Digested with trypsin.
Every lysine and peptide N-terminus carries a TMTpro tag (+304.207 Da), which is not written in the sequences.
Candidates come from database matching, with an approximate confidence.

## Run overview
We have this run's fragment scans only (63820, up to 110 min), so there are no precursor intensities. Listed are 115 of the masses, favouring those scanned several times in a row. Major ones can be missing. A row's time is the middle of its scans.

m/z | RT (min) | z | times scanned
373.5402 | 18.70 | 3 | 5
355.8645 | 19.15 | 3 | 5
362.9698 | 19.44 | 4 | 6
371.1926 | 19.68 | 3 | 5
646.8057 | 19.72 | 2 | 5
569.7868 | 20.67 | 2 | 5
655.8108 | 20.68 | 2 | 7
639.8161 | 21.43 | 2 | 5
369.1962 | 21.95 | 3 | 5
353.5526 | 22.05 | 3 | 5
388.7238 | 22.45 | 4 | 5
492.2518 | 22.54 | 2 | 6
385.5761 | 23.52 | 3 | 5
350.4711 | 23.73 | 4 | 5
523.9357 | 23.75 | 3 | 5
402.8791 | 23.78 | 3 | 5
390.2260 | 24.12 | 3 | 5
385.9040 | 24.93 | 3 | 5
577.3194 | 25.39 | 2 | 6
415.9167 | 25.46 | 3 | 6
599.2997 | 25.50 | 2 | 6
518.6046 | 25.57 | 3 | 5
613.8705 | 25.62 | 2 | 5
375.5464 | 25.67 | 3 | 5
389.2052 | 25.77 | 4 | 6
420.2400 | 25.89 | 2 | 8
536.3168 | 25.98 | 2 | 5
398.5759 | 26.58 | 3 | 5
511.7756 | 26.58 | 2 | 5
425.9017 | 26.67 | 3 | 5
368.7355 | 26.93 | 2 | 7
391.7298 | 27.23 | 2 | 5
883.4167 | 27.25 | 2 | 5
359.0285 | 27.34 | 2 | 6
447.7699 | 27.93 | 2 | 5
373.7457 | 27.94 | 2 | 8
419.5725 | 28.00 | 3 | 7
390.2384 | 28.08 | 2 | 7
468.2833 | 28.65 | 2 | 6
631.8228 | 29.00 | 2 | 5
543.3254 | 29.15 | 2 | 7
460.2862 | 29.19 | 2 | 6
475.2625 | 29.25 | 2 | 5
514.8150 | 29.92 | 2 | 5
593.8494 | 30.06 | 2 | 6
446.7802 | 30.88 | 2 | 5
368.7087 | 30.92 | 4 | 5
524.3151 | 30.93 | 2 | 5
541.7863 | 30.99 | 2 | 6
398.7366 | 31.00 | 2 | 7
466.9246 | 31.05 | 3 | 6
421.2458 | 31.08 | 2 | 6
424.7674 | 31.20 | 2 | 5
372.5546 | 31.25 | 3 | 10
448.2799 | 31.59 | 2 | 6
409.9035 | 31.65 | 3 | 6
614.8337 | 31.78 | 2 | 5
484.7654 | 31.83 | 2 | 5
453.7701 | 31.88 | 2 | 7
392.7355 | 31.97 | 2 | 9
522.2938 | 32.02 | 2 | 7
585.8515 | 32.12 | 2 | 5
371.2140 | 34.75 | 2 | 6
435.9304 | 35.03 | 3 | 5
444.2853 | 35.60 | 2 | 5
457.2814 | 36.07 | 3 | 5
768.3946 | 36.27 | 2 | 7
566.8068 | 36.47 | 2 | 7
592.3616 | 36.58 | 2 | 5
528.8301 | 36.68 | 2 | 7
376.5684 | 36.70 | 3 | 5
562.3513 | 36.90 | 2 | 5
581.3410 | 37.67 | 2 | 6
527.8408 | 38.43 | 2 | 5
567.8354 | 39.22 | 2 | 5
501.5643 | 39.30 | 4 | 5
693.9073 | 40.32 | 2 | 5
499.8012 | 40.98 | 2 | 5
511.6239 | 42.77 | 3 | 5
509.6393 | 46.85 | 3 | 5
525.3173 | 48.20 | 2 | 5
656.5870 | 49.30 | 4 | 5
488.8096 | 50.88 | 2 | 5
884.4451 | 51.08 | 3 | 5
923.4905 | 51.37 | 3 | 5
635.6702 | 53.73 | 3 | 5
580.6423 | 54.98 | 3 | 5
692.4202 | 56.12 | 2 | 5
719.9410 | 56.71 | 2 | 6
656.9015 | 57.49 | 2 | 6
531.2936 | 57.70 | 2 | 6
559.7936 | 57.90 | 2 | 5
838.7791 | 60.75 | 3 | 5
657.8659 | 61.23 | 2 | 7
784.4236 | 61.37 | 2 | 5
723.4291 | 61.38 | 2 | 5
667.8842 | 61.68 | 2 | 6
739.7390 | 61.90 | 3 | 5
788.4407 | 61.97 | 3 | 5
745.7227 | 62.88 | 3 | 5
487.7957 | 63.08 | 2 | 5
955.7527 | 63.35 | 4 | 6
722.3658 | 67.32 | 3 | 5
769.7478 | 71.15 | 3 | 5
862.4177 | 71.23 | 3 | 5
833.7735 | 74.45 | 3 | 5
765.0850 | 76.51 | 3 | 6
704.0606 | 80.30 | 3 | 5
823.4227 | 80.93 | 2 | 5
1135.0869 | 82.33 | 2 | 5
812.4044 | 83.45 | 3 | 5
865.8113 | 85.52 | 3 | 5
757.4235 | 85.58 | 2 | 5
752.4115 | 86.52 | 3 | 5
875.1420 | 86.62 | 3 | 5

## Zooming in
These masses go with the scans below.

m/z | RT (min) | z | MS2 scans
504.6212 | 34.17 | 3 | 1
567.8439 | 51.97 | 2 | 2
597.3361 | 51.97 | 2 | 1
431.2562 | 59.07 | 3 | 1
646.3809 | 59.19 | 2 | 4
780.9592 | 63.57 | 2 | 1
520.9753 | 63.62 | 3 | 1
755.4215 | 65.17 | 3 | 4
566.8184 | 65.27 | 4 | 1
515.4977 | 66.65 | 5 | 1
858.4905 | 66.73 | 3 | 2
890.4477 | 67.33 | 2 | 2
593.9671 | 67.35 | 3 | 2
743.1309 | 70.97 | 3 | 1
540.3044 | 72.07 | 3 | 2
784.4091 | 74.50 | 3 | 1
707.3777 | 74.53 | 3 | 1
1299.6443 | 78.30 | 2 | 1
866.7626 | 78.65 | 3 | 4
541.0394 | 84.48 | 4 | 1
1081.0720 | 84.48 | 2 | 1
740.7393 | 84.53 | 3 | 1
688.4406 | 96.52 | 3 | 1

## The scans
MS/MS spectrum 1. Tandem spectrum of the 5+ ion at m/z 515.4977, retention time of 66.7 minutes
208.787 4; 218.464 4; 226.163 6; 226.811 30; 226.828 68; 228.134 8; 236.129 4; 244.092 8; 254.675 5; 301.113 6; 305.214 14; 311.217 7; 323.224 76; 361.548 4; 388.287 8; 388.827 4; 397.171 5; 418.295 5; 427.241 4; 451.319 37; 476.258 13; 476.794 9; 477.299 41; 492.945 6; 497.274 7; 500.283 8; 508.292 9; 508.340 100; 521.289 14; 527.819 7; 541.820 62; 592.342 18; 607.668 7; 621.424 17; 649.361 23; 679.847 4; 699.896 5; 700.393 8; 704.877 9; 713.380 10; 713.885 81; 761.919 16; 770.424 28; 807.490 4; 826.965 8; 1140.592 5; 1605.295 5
Annotation:
451.319: y1
226.163: y1 2+
508.340: y2
254.675: y2 2+
621.424: y3
311.217: y3 2+
807.490: y5
521.289: b2
477.299: b3 2+
541.820: b4 2+
592.342: b5 2+
649.361: b6 2+
713.885: b7 2+
770.424: b8 2+
826.965: b9 2+
704.877: b7-H2O 2+
761.919: b8-NH3 2+
228.134: int(LN)
244.092: int(NE)
301.113: int(NAD)
305.214: intact tag
Shortlist:
1) TDKETNEILNADLGK, very high

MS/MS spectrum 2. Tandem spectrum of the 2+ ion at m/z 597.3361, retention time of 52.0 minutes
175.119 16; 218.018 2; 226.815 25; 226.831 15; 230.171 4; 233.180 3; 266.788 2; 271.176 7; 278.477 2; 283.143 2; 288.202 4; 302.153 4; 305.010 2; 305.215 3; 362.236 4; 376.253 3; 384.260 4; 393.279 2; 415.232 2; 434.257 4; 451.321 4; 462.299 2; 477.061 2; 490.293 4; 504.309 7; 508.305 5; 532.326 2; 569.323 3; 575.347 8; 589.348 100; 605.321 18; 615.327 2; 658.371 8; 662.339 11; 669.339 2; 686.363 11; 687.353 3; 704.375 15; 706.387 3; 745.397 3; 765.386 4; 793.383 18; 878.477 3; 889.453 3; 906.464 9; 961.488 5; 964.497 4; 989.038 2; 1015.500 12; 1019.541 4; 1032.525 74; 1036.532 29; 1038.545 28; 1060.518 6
Annotation:
175.119: y1
288.202: y2
532.326: y4
589.348: y5
704.375: y6
362.236: b1
490.293: b2
605.321: b3
662.339: b4
793.383: b5
906.464: b6
1019.541: b7
271.176: y2-NH3
384.260: y3-NH3
687.353: y6-NH3
462.299: a2
765.386: a5
302.153: int(GML)
305.215: intact tag
Shortlist:
1) GQN(deam)GMLLR, very high

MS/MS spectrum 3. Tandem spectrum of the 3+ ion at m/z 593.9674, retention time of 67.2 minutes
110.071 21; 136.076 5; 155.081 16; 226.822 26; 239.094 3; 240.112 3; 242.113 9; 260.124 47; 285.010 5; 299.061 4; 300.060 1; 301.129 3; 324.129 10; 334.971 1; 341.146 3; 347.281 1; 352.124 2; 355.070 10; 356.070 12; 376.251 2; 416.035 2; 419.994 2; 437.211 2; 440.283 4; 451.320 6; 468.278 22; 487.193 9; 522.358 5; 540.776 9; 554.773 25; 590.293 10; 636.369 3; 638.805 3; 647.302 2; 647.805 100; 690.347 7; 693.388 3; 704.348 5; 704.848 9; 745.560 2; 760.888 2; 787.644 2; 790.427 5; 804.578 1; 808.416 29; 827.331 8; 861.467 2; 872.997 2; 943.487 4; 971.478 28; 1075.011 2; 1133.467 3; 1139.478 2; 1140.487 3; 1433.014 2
Annotation:
260.124: y3
468.278: b1
636.369: b3
693.388: b4
808.416: b5
971.478: b6
554.773: b7 2+
590.293: b8 2+
647.805: b9 2+
704.348: b10 2+
760.888: b11 2+
242.113: y3-H2O
638.805: b9-H2O 2+
440.283: a1
943.487: a6
155.081: int(PG)
301.129: int(YH)
324.129: int(HAD)
341.146: int(PAGD)
437.211: int(HADL)
487.193: int(DYHA)
110.071: imm. H
136.076: imm. Y
704.848: b10 2+ iso1
Shortlist:
1) YPAGDYHADLLPGS, very high

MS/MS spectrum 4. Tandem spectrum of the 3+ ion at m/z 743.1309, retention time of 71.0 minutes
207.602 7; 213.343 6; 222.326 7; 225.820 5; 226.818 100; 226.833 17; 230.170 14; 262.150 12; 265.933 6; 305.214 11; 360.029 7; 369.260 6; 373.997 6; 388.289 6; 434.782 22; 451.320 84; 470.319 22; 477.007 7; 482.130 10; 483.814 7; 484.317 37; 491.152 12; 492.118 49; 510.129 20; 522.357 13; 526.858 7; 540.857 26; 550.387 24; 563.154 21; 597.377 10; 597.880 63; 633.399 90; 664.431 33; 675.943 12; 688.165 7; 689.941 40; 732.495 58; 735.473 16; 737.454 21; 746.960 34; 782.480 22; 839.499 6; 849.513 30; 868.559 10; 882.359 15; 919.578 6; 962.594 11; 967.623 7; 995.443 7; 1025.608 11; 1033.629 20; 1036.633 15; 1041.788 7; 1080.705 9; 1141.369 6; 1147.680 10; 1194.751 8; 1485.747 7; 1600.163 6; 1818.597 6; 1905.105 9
Annotation:
451.320: y1
550.387: y2
664.431: y3
735.473: y4
849.513: y5
962.594: y6
1033.629: y7
1147.680: y8
369.260: b1 2+
868.559: b2
434.782: b2 2+
967.623: b3
484.317: b3 2+
1080.705: b4
540.857: b4 2+
1194.751: b5
597.880: b5 2+
633.399: b6 2+
689.941: b7 2+
746.960: b8 2+
782.480: b9 2+
839.499: b10 2+
737.454: parent-NH3 3+
305.214: intact tag
Shortlist:
1) KMVINALNANVK, very high

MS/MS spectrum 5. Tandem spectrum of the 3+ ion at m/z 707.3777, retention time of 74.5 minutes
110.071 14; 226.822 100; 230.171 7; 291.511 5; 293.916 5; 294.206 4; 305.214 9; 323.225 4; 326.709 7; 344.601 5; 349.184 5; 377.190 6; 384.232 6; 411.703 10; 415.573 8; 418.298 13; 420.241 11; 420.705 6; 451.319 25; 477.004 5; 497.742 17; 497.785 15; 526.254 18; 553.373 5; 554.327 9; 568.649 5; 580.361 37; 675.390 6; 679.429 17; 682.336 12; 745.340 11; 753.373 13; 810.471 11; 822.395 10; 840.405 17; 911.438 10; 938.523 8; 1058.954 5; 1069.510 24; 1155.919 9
Annotation:
451.319: y1
580.361: y2
679.429: y3
810.471: y4
938.523: y5
420.241: b1
682.336: b3
753.373: b4
840.405: b5
911.438: b6
1069.510: b8
822.395: b5-H2O
305.214: intact tag
Shortlist:
1) N(deam)FDASATGLQMVEK, very high

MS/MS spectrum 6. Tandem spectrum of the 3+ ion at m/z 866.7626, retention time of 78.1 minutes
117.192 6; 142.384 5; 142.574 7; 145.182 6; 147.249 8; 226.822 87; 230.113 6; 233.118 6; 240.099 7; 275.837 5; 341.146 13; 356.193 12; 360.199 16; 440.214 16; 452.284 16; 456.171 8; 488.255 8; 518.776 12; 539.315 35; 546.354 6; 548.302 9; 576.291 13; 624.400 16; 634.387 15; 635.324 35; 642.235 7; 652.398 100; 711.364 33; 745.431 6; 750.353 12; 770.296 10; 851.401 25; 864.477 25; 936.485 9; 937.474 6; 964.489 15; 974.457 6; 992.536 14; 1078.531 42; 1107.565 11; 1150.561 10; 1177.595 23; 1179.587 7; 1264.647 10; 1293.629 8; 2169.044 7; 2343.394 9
Annotation:
360.199: y3
488.255: y4
635.324: y5
750.353: y6
851.401: y7
964.489: y8
1078.531: y9
1177.595: y10
452.284: b1
539.315: b2
652.398: b3
864.477: b5
992.536: b6
1107.565: b7
1293.629: b9
634.387: b3-H2O
624.400: a3
341.146: int(PDQ)
456.171: int(PDQD)
642.235: int(PDQDGE)
Shortlist:
1) FSLPDQDGEQVNLTDFQGQR, very high

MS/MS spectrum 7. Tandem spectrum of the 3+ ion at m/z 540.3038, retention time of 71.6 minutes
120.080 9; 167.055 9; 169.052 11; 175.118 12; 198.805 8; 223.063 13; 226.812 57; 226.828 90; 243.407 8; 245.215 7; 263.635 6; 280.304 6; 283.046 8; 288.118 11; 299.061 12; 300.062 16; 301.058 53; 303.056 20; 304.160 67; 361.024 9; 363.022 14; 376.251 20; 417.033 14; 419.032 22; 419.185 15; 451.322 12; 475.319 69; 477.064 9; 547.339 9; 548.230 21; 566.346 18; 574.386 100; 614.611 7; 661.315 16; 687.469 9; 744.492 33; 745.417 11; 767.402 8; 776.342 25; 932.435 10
Annotation:
175.118: y1
304.160: y2
419.185: y3
548.230: y4
661.315: y5
776.342: y6
932.435: y8
376.251: b1
475.319: b2
574.386: b3
687.469: b4
744.492: b5
Shortlist:
1) AVVLGVDIEN(deam)ER, very high

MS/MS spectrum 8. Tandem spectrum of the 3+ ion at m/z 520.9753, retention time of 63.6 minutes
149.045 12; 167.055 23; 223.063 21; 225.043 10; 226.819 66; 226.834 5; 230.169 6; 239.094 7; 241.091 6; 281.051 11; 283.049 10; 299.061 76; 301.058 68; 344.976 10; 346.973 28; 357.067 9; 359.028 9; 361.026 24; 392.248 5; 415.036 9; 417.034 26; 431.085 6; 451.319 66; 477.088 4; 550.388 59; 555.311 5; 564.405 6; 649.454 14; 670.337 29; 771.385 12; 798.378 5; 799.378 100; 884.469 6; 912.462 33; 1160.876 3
Annotation:
451.319: y1
550.388: y2
649.454: y3
392.248: b1
555.311: b2
670.337: b3
799.378: b4
912.462: b5
771.385: a4
884.469: a5
Shortlist:
1) SYDEIVVK, very high

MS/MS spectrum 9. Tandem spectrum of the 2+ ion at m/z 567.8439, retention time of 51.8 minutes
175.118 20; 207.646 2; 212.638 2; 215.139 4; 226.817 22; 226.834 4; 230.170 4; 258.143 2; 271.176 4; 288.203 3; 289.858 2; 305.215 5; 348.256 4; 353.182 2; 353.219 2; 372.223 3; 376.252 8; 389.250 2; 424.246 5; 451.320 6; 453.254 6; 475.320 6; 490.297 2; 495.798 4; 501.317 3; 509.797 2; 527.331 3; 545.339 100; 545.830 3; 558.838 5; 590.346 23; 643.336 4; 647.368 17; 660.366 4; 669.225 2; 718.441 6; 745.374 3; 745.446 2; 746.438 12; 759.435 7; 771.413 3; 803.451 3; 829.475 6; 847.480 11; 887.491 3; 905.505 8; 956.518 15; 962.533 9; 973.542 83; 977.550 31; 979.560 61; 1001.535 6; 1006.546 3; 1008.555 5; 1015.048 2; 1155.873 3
Annotation:
175.118: y1
288.203: y2
389.250: y3
545.339: y5
660.366: y6
759.435: y7
376.252: b1
475.320: b2
590.346: b3
647.368: b4
746.438: b5
847.480: b6
271.176: y2-NH3
372.223: y3-NH3
527.331: y5-H2O
643.336: y6-NH3
829.475: b6-H2O
348.256: a1
718.441: a5
558.838: parent-H2O 2+
215.139: int(TL)
258.143: int(GVT)
305.215: intact tag
Shortlist:
1) AVDGVTLR, very high

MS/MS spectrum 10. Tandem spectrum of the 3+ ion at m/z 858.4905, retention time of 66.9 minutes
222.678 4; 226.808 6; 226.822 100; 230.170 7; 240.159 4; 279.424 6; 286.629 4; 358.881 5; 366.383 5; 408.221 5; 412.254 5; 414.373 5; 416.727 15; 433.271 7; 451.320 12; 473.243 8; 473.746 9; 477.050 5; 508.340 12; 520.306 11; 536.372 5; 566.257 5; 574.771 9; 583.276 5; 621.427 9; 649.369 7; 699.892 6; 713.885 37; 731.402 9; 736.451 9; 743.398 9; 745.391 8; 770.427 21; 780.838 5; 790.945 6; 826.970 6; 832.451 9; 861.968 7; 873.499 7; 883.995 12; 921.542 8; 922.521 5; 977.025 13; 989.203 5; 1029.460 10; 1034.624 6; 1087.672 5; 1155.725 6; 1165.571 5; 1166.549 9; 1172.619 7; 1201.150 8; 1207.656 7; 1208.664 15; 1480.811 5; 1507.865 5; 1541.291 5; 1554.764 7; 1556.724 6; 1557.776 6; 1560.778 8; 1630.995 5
The same neutral mass as scan 1, in a different charge state and at about the same time. The peaks in common include scan 1's b6 2+, b7 2+, b8 2+, b9 2+, y1, y2 and y3.
Annotation:
451.320: y1
508.340: y2
621.427: y3
736.451: y4
921.542: y6
1034.624: y7
649.369: b6 2+
713.885: b7 2+
770.427: b8 2+
826.970: b9 2+
883.995: b10 2+
977.025: b12 2+
412.254: int(ILNA)
Shortlist:
1) TDKETNEILNADLGK, very high

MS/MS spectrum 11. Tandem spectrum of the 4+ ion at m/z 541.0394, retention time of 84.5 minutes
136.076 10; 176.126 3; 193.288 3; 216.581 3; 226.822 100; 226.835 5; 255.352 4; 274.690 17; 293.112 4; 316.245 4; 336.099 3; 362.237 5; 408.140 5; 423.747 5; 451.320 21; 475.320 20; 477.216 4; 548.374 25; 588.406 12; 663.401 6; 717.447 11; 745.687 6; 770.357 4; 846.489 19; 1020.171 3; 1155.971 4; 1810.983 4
Annotation:
451.320: y1
548.374: y2
274.690: y2 2+
663.401: y3
362.237: b1
475.320: b2
588.406: b3
717.447: b4
846.489: b5
293.112: int(YE)
408.140: int(YED)
136.076: imm. Y
Shortlist:
1) GLIEEMASAYEDPK, very high

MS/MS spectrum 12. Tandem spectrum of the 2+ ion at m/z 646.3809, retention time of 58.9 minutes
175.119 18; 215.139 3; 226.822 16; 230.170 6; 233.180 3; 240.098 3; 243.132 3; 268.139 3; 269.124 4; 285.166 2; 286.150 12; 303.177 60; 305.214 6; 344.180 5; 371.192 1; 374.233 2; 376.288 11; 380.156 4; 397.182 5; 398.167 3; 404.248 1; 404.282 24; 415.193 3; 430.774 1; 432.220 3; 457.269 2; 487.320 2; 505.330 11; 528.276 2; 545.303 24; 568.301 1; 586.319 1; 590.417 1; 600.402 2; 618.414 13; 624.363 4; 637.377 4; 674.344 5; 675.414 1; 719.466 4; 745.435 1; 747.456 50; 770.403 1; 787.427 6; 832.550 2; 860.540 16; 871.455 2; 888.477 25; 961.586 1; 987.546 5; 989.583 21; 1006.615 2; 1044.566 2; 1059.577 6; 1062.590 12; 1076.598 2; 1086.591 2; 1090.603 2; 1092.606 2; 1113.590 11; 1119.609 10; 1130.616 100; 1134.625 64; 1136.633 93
Annotation:
175.119: y1
303.177: y2
432.220: y3
545.303: y4
674.344: y5
787.427: y6
888.477: y7
404.282: b1
505.330: b2
618.414: b3
747.456: b4
860.540: b5
989.583: b6
285.166: y2-H2O
286.150: y2-NH3
415.193: y3-NH3
528.276: y4-NH3
770.403: y6-NH3
871.455: y7-NH3
487.320: b2-H2O
600.402: b3-H2O
376.288: a1
590.417: a3
719.466: a4
832.550: a5
961.586: a6
637.377: parent-H2O 2+
215.139: int(TL)
243.132: int(LE)
344.180: int(TLE)
371.192: int(IEQ)
457.269: int(TLEI)
305.214: intact tag
Shortlist:
1) VTLEIEQR, very high

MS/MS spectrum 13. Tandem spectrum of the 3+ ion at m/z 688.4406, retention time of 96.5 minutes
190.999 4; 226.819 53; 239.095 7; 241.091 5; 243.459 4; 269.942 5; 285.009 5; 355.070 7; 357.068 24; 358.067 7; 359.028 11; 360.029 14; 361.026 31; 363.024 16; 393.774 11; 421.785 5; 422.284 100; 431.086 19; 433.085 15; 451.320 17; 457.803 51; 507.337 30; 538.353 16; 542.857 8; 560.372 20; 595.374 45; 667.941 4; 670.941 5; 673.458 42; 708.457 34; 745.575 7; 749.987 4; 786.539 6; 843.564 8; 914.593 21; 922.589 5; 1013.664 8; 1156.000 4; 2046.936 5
Annotation:
451.320: y1
538.353: y2
595.374: y3
708.457: y4
922.589: y6
560.372: b3
673.458: b4
786.539: b5
843.564: b6
914.593: b7
1013.664: b8
Shortlist:
1) AAIIIGAVAGTLIGSK, very high

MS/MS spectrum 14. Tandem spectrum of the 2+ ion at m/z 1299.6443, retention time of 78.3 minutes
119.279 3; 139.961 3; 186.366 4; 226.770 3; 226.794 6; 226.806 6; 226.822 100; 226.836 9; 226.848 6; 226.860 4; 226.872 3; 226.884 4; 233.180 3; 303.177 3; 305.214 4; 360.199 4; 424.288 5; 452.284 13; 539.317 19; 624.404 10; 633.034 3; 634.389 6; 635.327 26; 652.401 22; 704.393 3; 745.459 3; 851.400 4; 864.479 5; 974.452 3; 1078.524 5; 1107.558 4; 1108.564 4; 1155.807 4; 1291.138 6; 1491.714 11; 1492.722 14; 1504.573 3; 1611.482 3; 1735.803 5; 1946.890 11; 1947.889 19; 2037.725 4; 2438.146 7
The same neutral mass as scan 6, at another charge and at about the same time. The peaks in common include that scan's b2, b3, b5, b7, y3, y5, y7 and y9.
Annotation:
303.177: y2
360.199: y3
635.327: y5
851.400: y7
1078.524: y9
1491.714: y13
1946.890: y17
452.284: b1
539.317: b2
652.401: b3
864.479: b5
1107.558: b7
634.389: b3-H2O
424.288: a1
624.404: a3
1291.138: parent-NH3 2+
305.214: intact tag
1108.564: b7 iso1
1492.722: y13 iso1
1947.889: y17 iso1
Shortlist:
1) FSLPDQDGEQVNLTDFQGQR, very high

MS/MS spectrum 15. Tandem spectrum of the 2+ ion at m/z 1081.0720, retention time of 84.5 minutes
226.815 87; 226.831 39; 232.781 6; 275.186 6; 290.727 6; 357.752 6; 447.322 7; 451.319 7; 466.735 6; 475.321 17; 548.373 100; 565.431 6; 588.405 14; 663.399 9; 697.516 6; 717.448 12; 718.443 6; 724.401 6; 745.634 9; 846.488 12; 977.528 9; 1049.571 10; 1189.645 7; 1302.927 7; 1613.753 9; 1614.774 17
The same neutral mass as scan 11, in a different charge state and at about the same time. The peaks in common include scan 11's b2, b3, b4, b5, y1, y2 and y3.
Annotation:
451.319: y1
548.373: y2
663.399: y3
475.321: b2
588.405: b3
717.448: b4
846.488: b5
977.528: b6
1613.753: b12
447.322: a2
Shortlist:
1) GLIEEMASAYEDPK, very high

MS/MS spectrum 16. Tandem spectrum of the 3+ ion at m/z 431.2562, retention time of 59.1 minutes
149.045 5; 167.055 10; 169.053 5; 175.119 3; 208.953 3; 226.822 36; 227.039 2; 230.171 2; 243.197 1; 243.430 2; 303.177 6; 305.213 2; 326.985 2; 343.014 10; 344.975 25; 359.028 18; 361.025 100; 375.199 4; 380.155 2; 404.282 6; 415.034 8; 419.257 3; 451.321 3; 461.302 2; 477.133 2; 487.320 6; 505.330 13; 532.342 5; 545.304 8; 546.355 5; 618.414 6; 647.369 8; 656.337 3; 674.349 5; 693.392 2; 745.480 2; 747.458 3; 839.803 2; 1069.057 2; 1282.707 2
The same neutral mass as scan 12, in a different charge state and at about the same time. The peaks in common include scan 12's b1, b2, b3, b4, y1, y2, y4 and y5.
Annotation:
175.119: y1
303.177: y2
545.304: y4
674.349: y5
404.282: b1
505.330: b2
618.414: b3
747.458: b4
656.337: y5-H2O
487.320: b2-H2O
305.213: intact tag
Shortlist:
1) VTLEIEQR, very high

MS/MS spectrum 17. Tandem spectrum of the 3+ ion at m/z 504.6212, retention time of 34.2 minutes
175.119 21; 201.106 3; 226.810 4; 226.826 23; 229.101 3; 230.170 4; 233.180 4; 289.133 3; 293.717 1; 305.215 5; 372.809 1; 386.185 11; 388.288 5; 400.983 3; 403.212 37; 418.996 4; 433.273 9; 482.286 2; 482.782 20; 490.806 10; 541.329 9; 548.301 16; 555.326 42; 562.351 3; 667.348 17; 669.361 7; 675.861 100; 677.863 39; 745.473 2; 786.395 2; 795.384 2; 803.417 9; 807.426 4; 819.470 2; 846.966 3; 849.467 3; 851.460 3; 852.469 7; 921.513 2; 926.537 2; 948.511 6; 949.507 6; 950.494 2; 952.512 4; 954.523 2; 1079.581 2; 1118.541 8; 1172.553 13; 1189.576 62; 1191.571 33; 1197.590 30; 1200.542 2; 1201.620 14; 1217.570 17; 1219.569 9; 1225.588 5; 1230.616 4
Annotation:
175.119: y1
403.212: y3
482.782: y5 2+
1079.581: y6
433.273: b1
548.301: b2
490.806: b3 2+
555.326: b4 2+
289.133: y2-NH3
386.185: y3-NH3
482.286: b3-NH3 2+
305.215: intact tag
Shortlist:
1) QDKEPMR, high

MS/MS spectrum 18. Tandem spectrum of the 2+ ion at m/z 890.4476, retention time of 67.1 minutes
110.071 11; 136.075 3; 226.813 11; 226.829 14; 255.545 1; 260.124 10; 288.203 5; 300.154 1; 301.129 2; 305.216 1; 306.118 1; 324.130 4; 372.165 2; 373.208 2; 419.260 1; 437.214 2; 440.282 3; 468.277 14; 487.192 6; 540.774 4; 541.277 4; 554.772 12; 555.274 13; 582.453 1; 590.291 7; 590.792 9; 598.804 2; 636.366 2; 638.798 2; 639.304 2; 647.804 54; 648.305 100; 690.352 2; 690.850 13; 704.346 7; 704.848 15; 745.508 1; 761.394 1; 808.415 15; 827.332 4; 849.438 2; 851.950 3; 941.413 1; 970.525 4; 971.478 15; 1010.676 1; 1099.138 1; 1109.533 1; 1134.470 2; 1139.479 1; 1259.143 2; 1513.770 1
The same neutral mass as scan 3, in a different charge state and at about the same time. Recurring here: scan 3's b3, b5, b6, b7 2+, b8 2+, b9 2+, b10 2+ and y3.
Annotation:
260.124: y3
373.208: y4
468.277: b1
636.366: b3
808.415: b5
971.478: b6
554.772: b7 2+
590.291: b8 2+
647.804: b9 2+
704.346: b10 2+
638.798: b9-H2O 2+
440.282: a1
300.154: int(ADL)
324.130: int(HAD)
372.165: int(YHA)
437.214: int(HADL)
487.192: int(DYHA)
110.071: imm. H
136.075: imm. Y
305.216: intact tag
555.274: b7 2+ iso1
590.792: b8 2+ iso1
639.304: b9-H2O 2+ iso1
Shortlist:
1) YPAGDYHADLLPGS, very high

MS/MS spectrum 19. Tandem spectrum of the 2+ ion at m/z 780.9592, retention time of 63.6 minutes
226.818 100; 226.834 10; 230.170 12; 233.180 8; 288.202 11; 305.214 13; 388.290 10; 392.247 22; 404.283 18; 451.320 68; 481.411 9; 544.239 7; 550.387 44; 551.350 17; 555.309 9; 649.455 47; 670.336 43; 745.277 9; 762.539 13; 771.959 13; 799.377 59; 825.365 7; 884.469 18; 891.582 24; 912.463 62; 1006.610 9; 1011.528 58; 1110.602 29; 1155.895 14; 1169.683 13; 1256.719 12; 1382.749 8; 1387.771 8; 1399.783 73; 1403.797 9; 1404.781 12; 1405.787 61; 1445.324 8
Same neutral mass as scan 8, at another charge and at about the same time. Recurring here: that scan's b1, b2, b3, b4, b5, y1, y2 and y3.
Annotation:
451.320: y1
550.387: y2
649.455: y3
762.539: y4
891.582: y5
1006.610: y6
392.247: b1
555.309: b2
670.336: b3
799.377: b4
912.463: b5
1011.528: b6
1110.602: b7
884.469: a5
771.959: parent-H2O 2+
305.214: intact tag
Shortlist:
1) SYDEIVVK, very high

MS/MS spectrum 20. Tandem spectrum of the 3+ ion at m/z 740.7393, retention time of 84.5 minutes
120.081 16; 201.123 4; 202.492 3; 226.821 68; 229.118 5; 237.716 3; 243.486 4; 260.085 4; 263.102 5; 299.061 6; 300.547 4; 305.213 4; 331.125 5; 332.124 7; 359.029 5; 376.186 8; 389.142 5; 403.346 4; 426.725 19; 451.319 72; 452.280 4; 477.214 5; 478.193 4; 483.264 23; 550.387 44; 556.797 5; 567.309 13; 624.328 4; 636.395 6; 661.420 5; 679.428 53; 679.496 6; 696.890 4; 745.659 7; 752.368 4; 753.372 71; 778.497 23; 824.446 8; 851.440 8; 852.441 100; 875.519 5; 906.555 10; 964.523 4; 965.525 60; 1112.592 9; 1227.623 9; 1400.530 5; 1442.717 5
Annotation:
451.319: y1
550.387: y2
679.428: y3
778.497: y4
906.555: y6
452.280: b1
567.309: b2
624.328: b3
753.372: b4
852.441: b5
965.525: b6
1112.592: b7
1227.623: b8
1442.717: b11
661.420: y3-H2O
824.446: a5
201.123: int(EV-CO)
229.118: int(EV)
260.085: int(DSG)
263.102: int(FD)
331.125: int(DSGA)
376.186: int(LFD)
120.081: imm. F
305.213: intact tag
Shortlist:
1) FDGEVLFDSGAVEVK, very high

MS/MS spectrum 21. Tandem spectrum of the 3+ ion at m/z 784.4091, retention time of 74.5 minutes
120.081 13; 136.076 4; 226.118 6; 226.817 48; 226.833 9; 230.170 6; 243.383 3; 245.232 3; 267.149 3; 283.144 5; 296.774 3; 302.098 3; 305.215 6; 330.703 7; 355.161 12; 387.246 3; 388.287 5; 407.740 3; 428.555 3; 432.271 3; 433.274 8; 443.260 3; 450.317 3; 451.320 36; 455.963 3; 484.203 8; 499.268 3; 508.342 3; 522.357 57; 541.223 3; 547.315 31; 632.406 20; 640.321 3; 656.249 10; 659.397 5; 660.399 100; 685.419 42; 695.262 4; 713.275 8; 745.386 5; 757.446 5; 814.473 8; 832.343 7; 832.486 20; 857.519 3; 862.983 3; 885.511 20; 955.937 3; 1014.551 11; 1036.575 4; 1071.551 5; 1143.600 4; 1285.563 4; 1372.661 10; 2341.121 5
Annotation:
451.320: y1
522.357: y2
685.419: y3
832.486: y4
1036.575: y6
640.321: y15 3+
433.274: b1
547.315: b2
660.399: b3
757.446: b4
814.473: b5
885.511: b6
1014.551: b7
1143.600: b8
1372.661: b11
632.406: a3
857.519: a6
226.118: int(PGA)
302.098: int(EGD)
355.161: int(PGAE)
484.203: int(PGAEE)
541.223: int(PGAEEG)
120.081: imm. F
136.076: imm. Y
305.215: intact tag
Shortlist:
1) QNLPGAEEGDGFFYAK, very high

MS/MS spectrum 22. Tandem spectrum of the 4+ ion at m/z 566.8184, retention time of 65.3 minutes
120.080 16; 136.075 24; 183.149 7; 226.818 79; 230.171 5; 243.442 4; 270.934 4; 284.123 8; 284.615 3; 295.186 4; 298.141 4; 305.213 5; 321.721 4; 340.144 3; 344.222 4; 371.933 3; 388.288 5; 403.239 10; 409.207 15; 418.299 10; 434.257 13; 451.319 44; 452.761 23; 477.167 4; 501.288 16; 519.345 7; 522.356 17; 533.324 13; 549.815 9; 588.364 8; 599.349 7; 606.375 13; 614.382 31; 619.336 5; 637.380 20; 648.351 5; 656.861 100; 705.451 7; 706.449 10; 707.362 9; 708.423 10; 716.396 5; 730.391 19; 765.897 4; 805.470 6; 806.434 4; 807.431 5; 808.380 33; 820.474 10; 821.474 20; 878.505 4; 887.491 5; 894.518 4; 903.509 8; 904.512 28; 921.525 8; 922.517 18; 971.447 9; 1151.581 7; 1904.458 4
Annotation:
451.319: y1
522.356: y2
637.380: y3
708.423: y4
805.470: y5
403.239: y5 2+
904.512: b5
452.761: b5 2+
501.288: b6 2+
549.815: b7 2+
599.349: b8 2+
656.861: b9 2+
730.391: b10 2+
887.491: b5-NH3
648.351: b9-NH3 2+
284.123: int(PAD)
409.207: int(PPVD)
120.080: imm. F
305.213: intact tag
Shortlist:
1) RTDLNPPVDFPADAK, very high

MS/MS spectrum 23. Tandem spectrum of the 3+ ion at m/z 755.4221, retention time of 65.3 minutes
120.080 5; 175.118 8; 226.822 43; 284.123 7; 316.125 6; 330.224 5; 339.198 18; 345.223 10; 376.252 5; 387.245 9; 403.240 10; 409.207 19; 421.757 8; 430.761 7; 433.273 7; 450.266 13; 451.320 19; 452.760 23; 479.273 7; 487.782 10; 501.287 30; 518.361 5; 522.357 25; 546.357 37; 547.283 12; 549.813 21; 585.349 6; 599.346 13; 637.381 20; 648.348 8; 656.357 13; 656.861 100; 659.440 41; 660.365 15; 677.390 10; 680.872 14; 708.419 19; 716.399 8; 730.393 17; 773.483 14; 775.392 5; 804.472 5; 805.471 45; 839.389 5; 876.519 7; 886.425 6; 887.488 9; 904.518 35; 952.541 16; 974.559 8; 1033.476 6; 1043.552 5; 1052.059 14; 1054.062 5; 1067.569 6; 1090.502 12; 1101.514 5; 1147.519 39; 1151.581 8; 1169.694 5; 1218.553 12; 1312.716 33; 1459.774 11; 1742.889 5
Same neutral mass as scan 22, at another charge and at about the same time. Shared peaks include scan 22's b9 2+, b10 2+, y1, y2, y3, y4, y5 and y5 2+.
Annotation:
451.320: y1
522.357: y2
637.381: y3
708.419: y4
805.471: y5
403.240: y5 2+
952.541: y6
1067.569: y7
680.872: y10 2+
677.390: b3
339.198: b3 2+
904.518: b5
452.760: b5 2+
501.287: b6 2+
549.813: b7 2+
599.346: b8 2+
1312.716: b9
656.861: b9 2+
1459.774: b10
730.393: b10 2+
1742.889: b13
660.365: b3-NH3
887.488: b5-NH3
648.348: b9-NH3 2+
876.519: a5
284.123: int(PAD)
409.207: int(PPVD)
120.080: imm. F
Shortlist:
1) RTDLNPPVDFPADAK, very high

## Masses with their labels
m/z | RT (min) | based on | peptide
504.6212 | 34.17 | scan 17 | QDKEPMR
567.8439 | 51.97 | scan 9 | AVDGVTLR
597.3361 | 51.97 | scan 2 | GQN(deam)GMLLR
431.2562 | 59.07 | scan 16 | VTLEIEQR
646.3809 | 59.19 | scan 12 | VTLEIEQR
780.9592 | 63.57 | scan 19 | SYDEIVVK
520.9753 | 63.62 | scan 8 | SYDEIVVK
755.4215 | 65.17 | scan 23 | RTDLNPPVDFPADAK
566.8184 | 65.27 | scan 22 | RTDLNPPVDFPADAK
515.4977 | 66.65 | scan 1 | TDKETNEILNADLGK
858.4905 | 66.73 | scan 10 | TDKETNEILNADLGK
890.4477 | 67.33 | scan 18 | YPAGDYHADLLPGS
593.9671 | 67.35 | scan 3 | YPAGDYHADLLPGS
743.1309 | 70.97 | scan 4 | KMVINALNANVK
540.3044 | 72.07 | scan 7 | AVVLGVDIEN(deam)ER
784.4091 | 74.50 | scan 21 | QNLPGAEEGDGFFYAK
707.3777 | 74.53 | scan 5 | N(deam)FDASATGLQMVEK
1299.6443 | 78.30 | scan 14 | FSLPDQDGEQVNLTDFQGQR
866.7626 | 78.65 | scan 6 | FSLPDQDGEQVNLTDFQGQR
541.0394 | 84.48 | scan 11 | GLIEEMASAYEDPK
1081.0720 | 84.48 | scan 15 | GLIEEMASAYEDPK
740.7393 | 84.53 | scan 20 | FDGEVLFDSGAVEVK
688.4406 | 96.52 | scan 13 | AAIIIGAVAGTLIGSK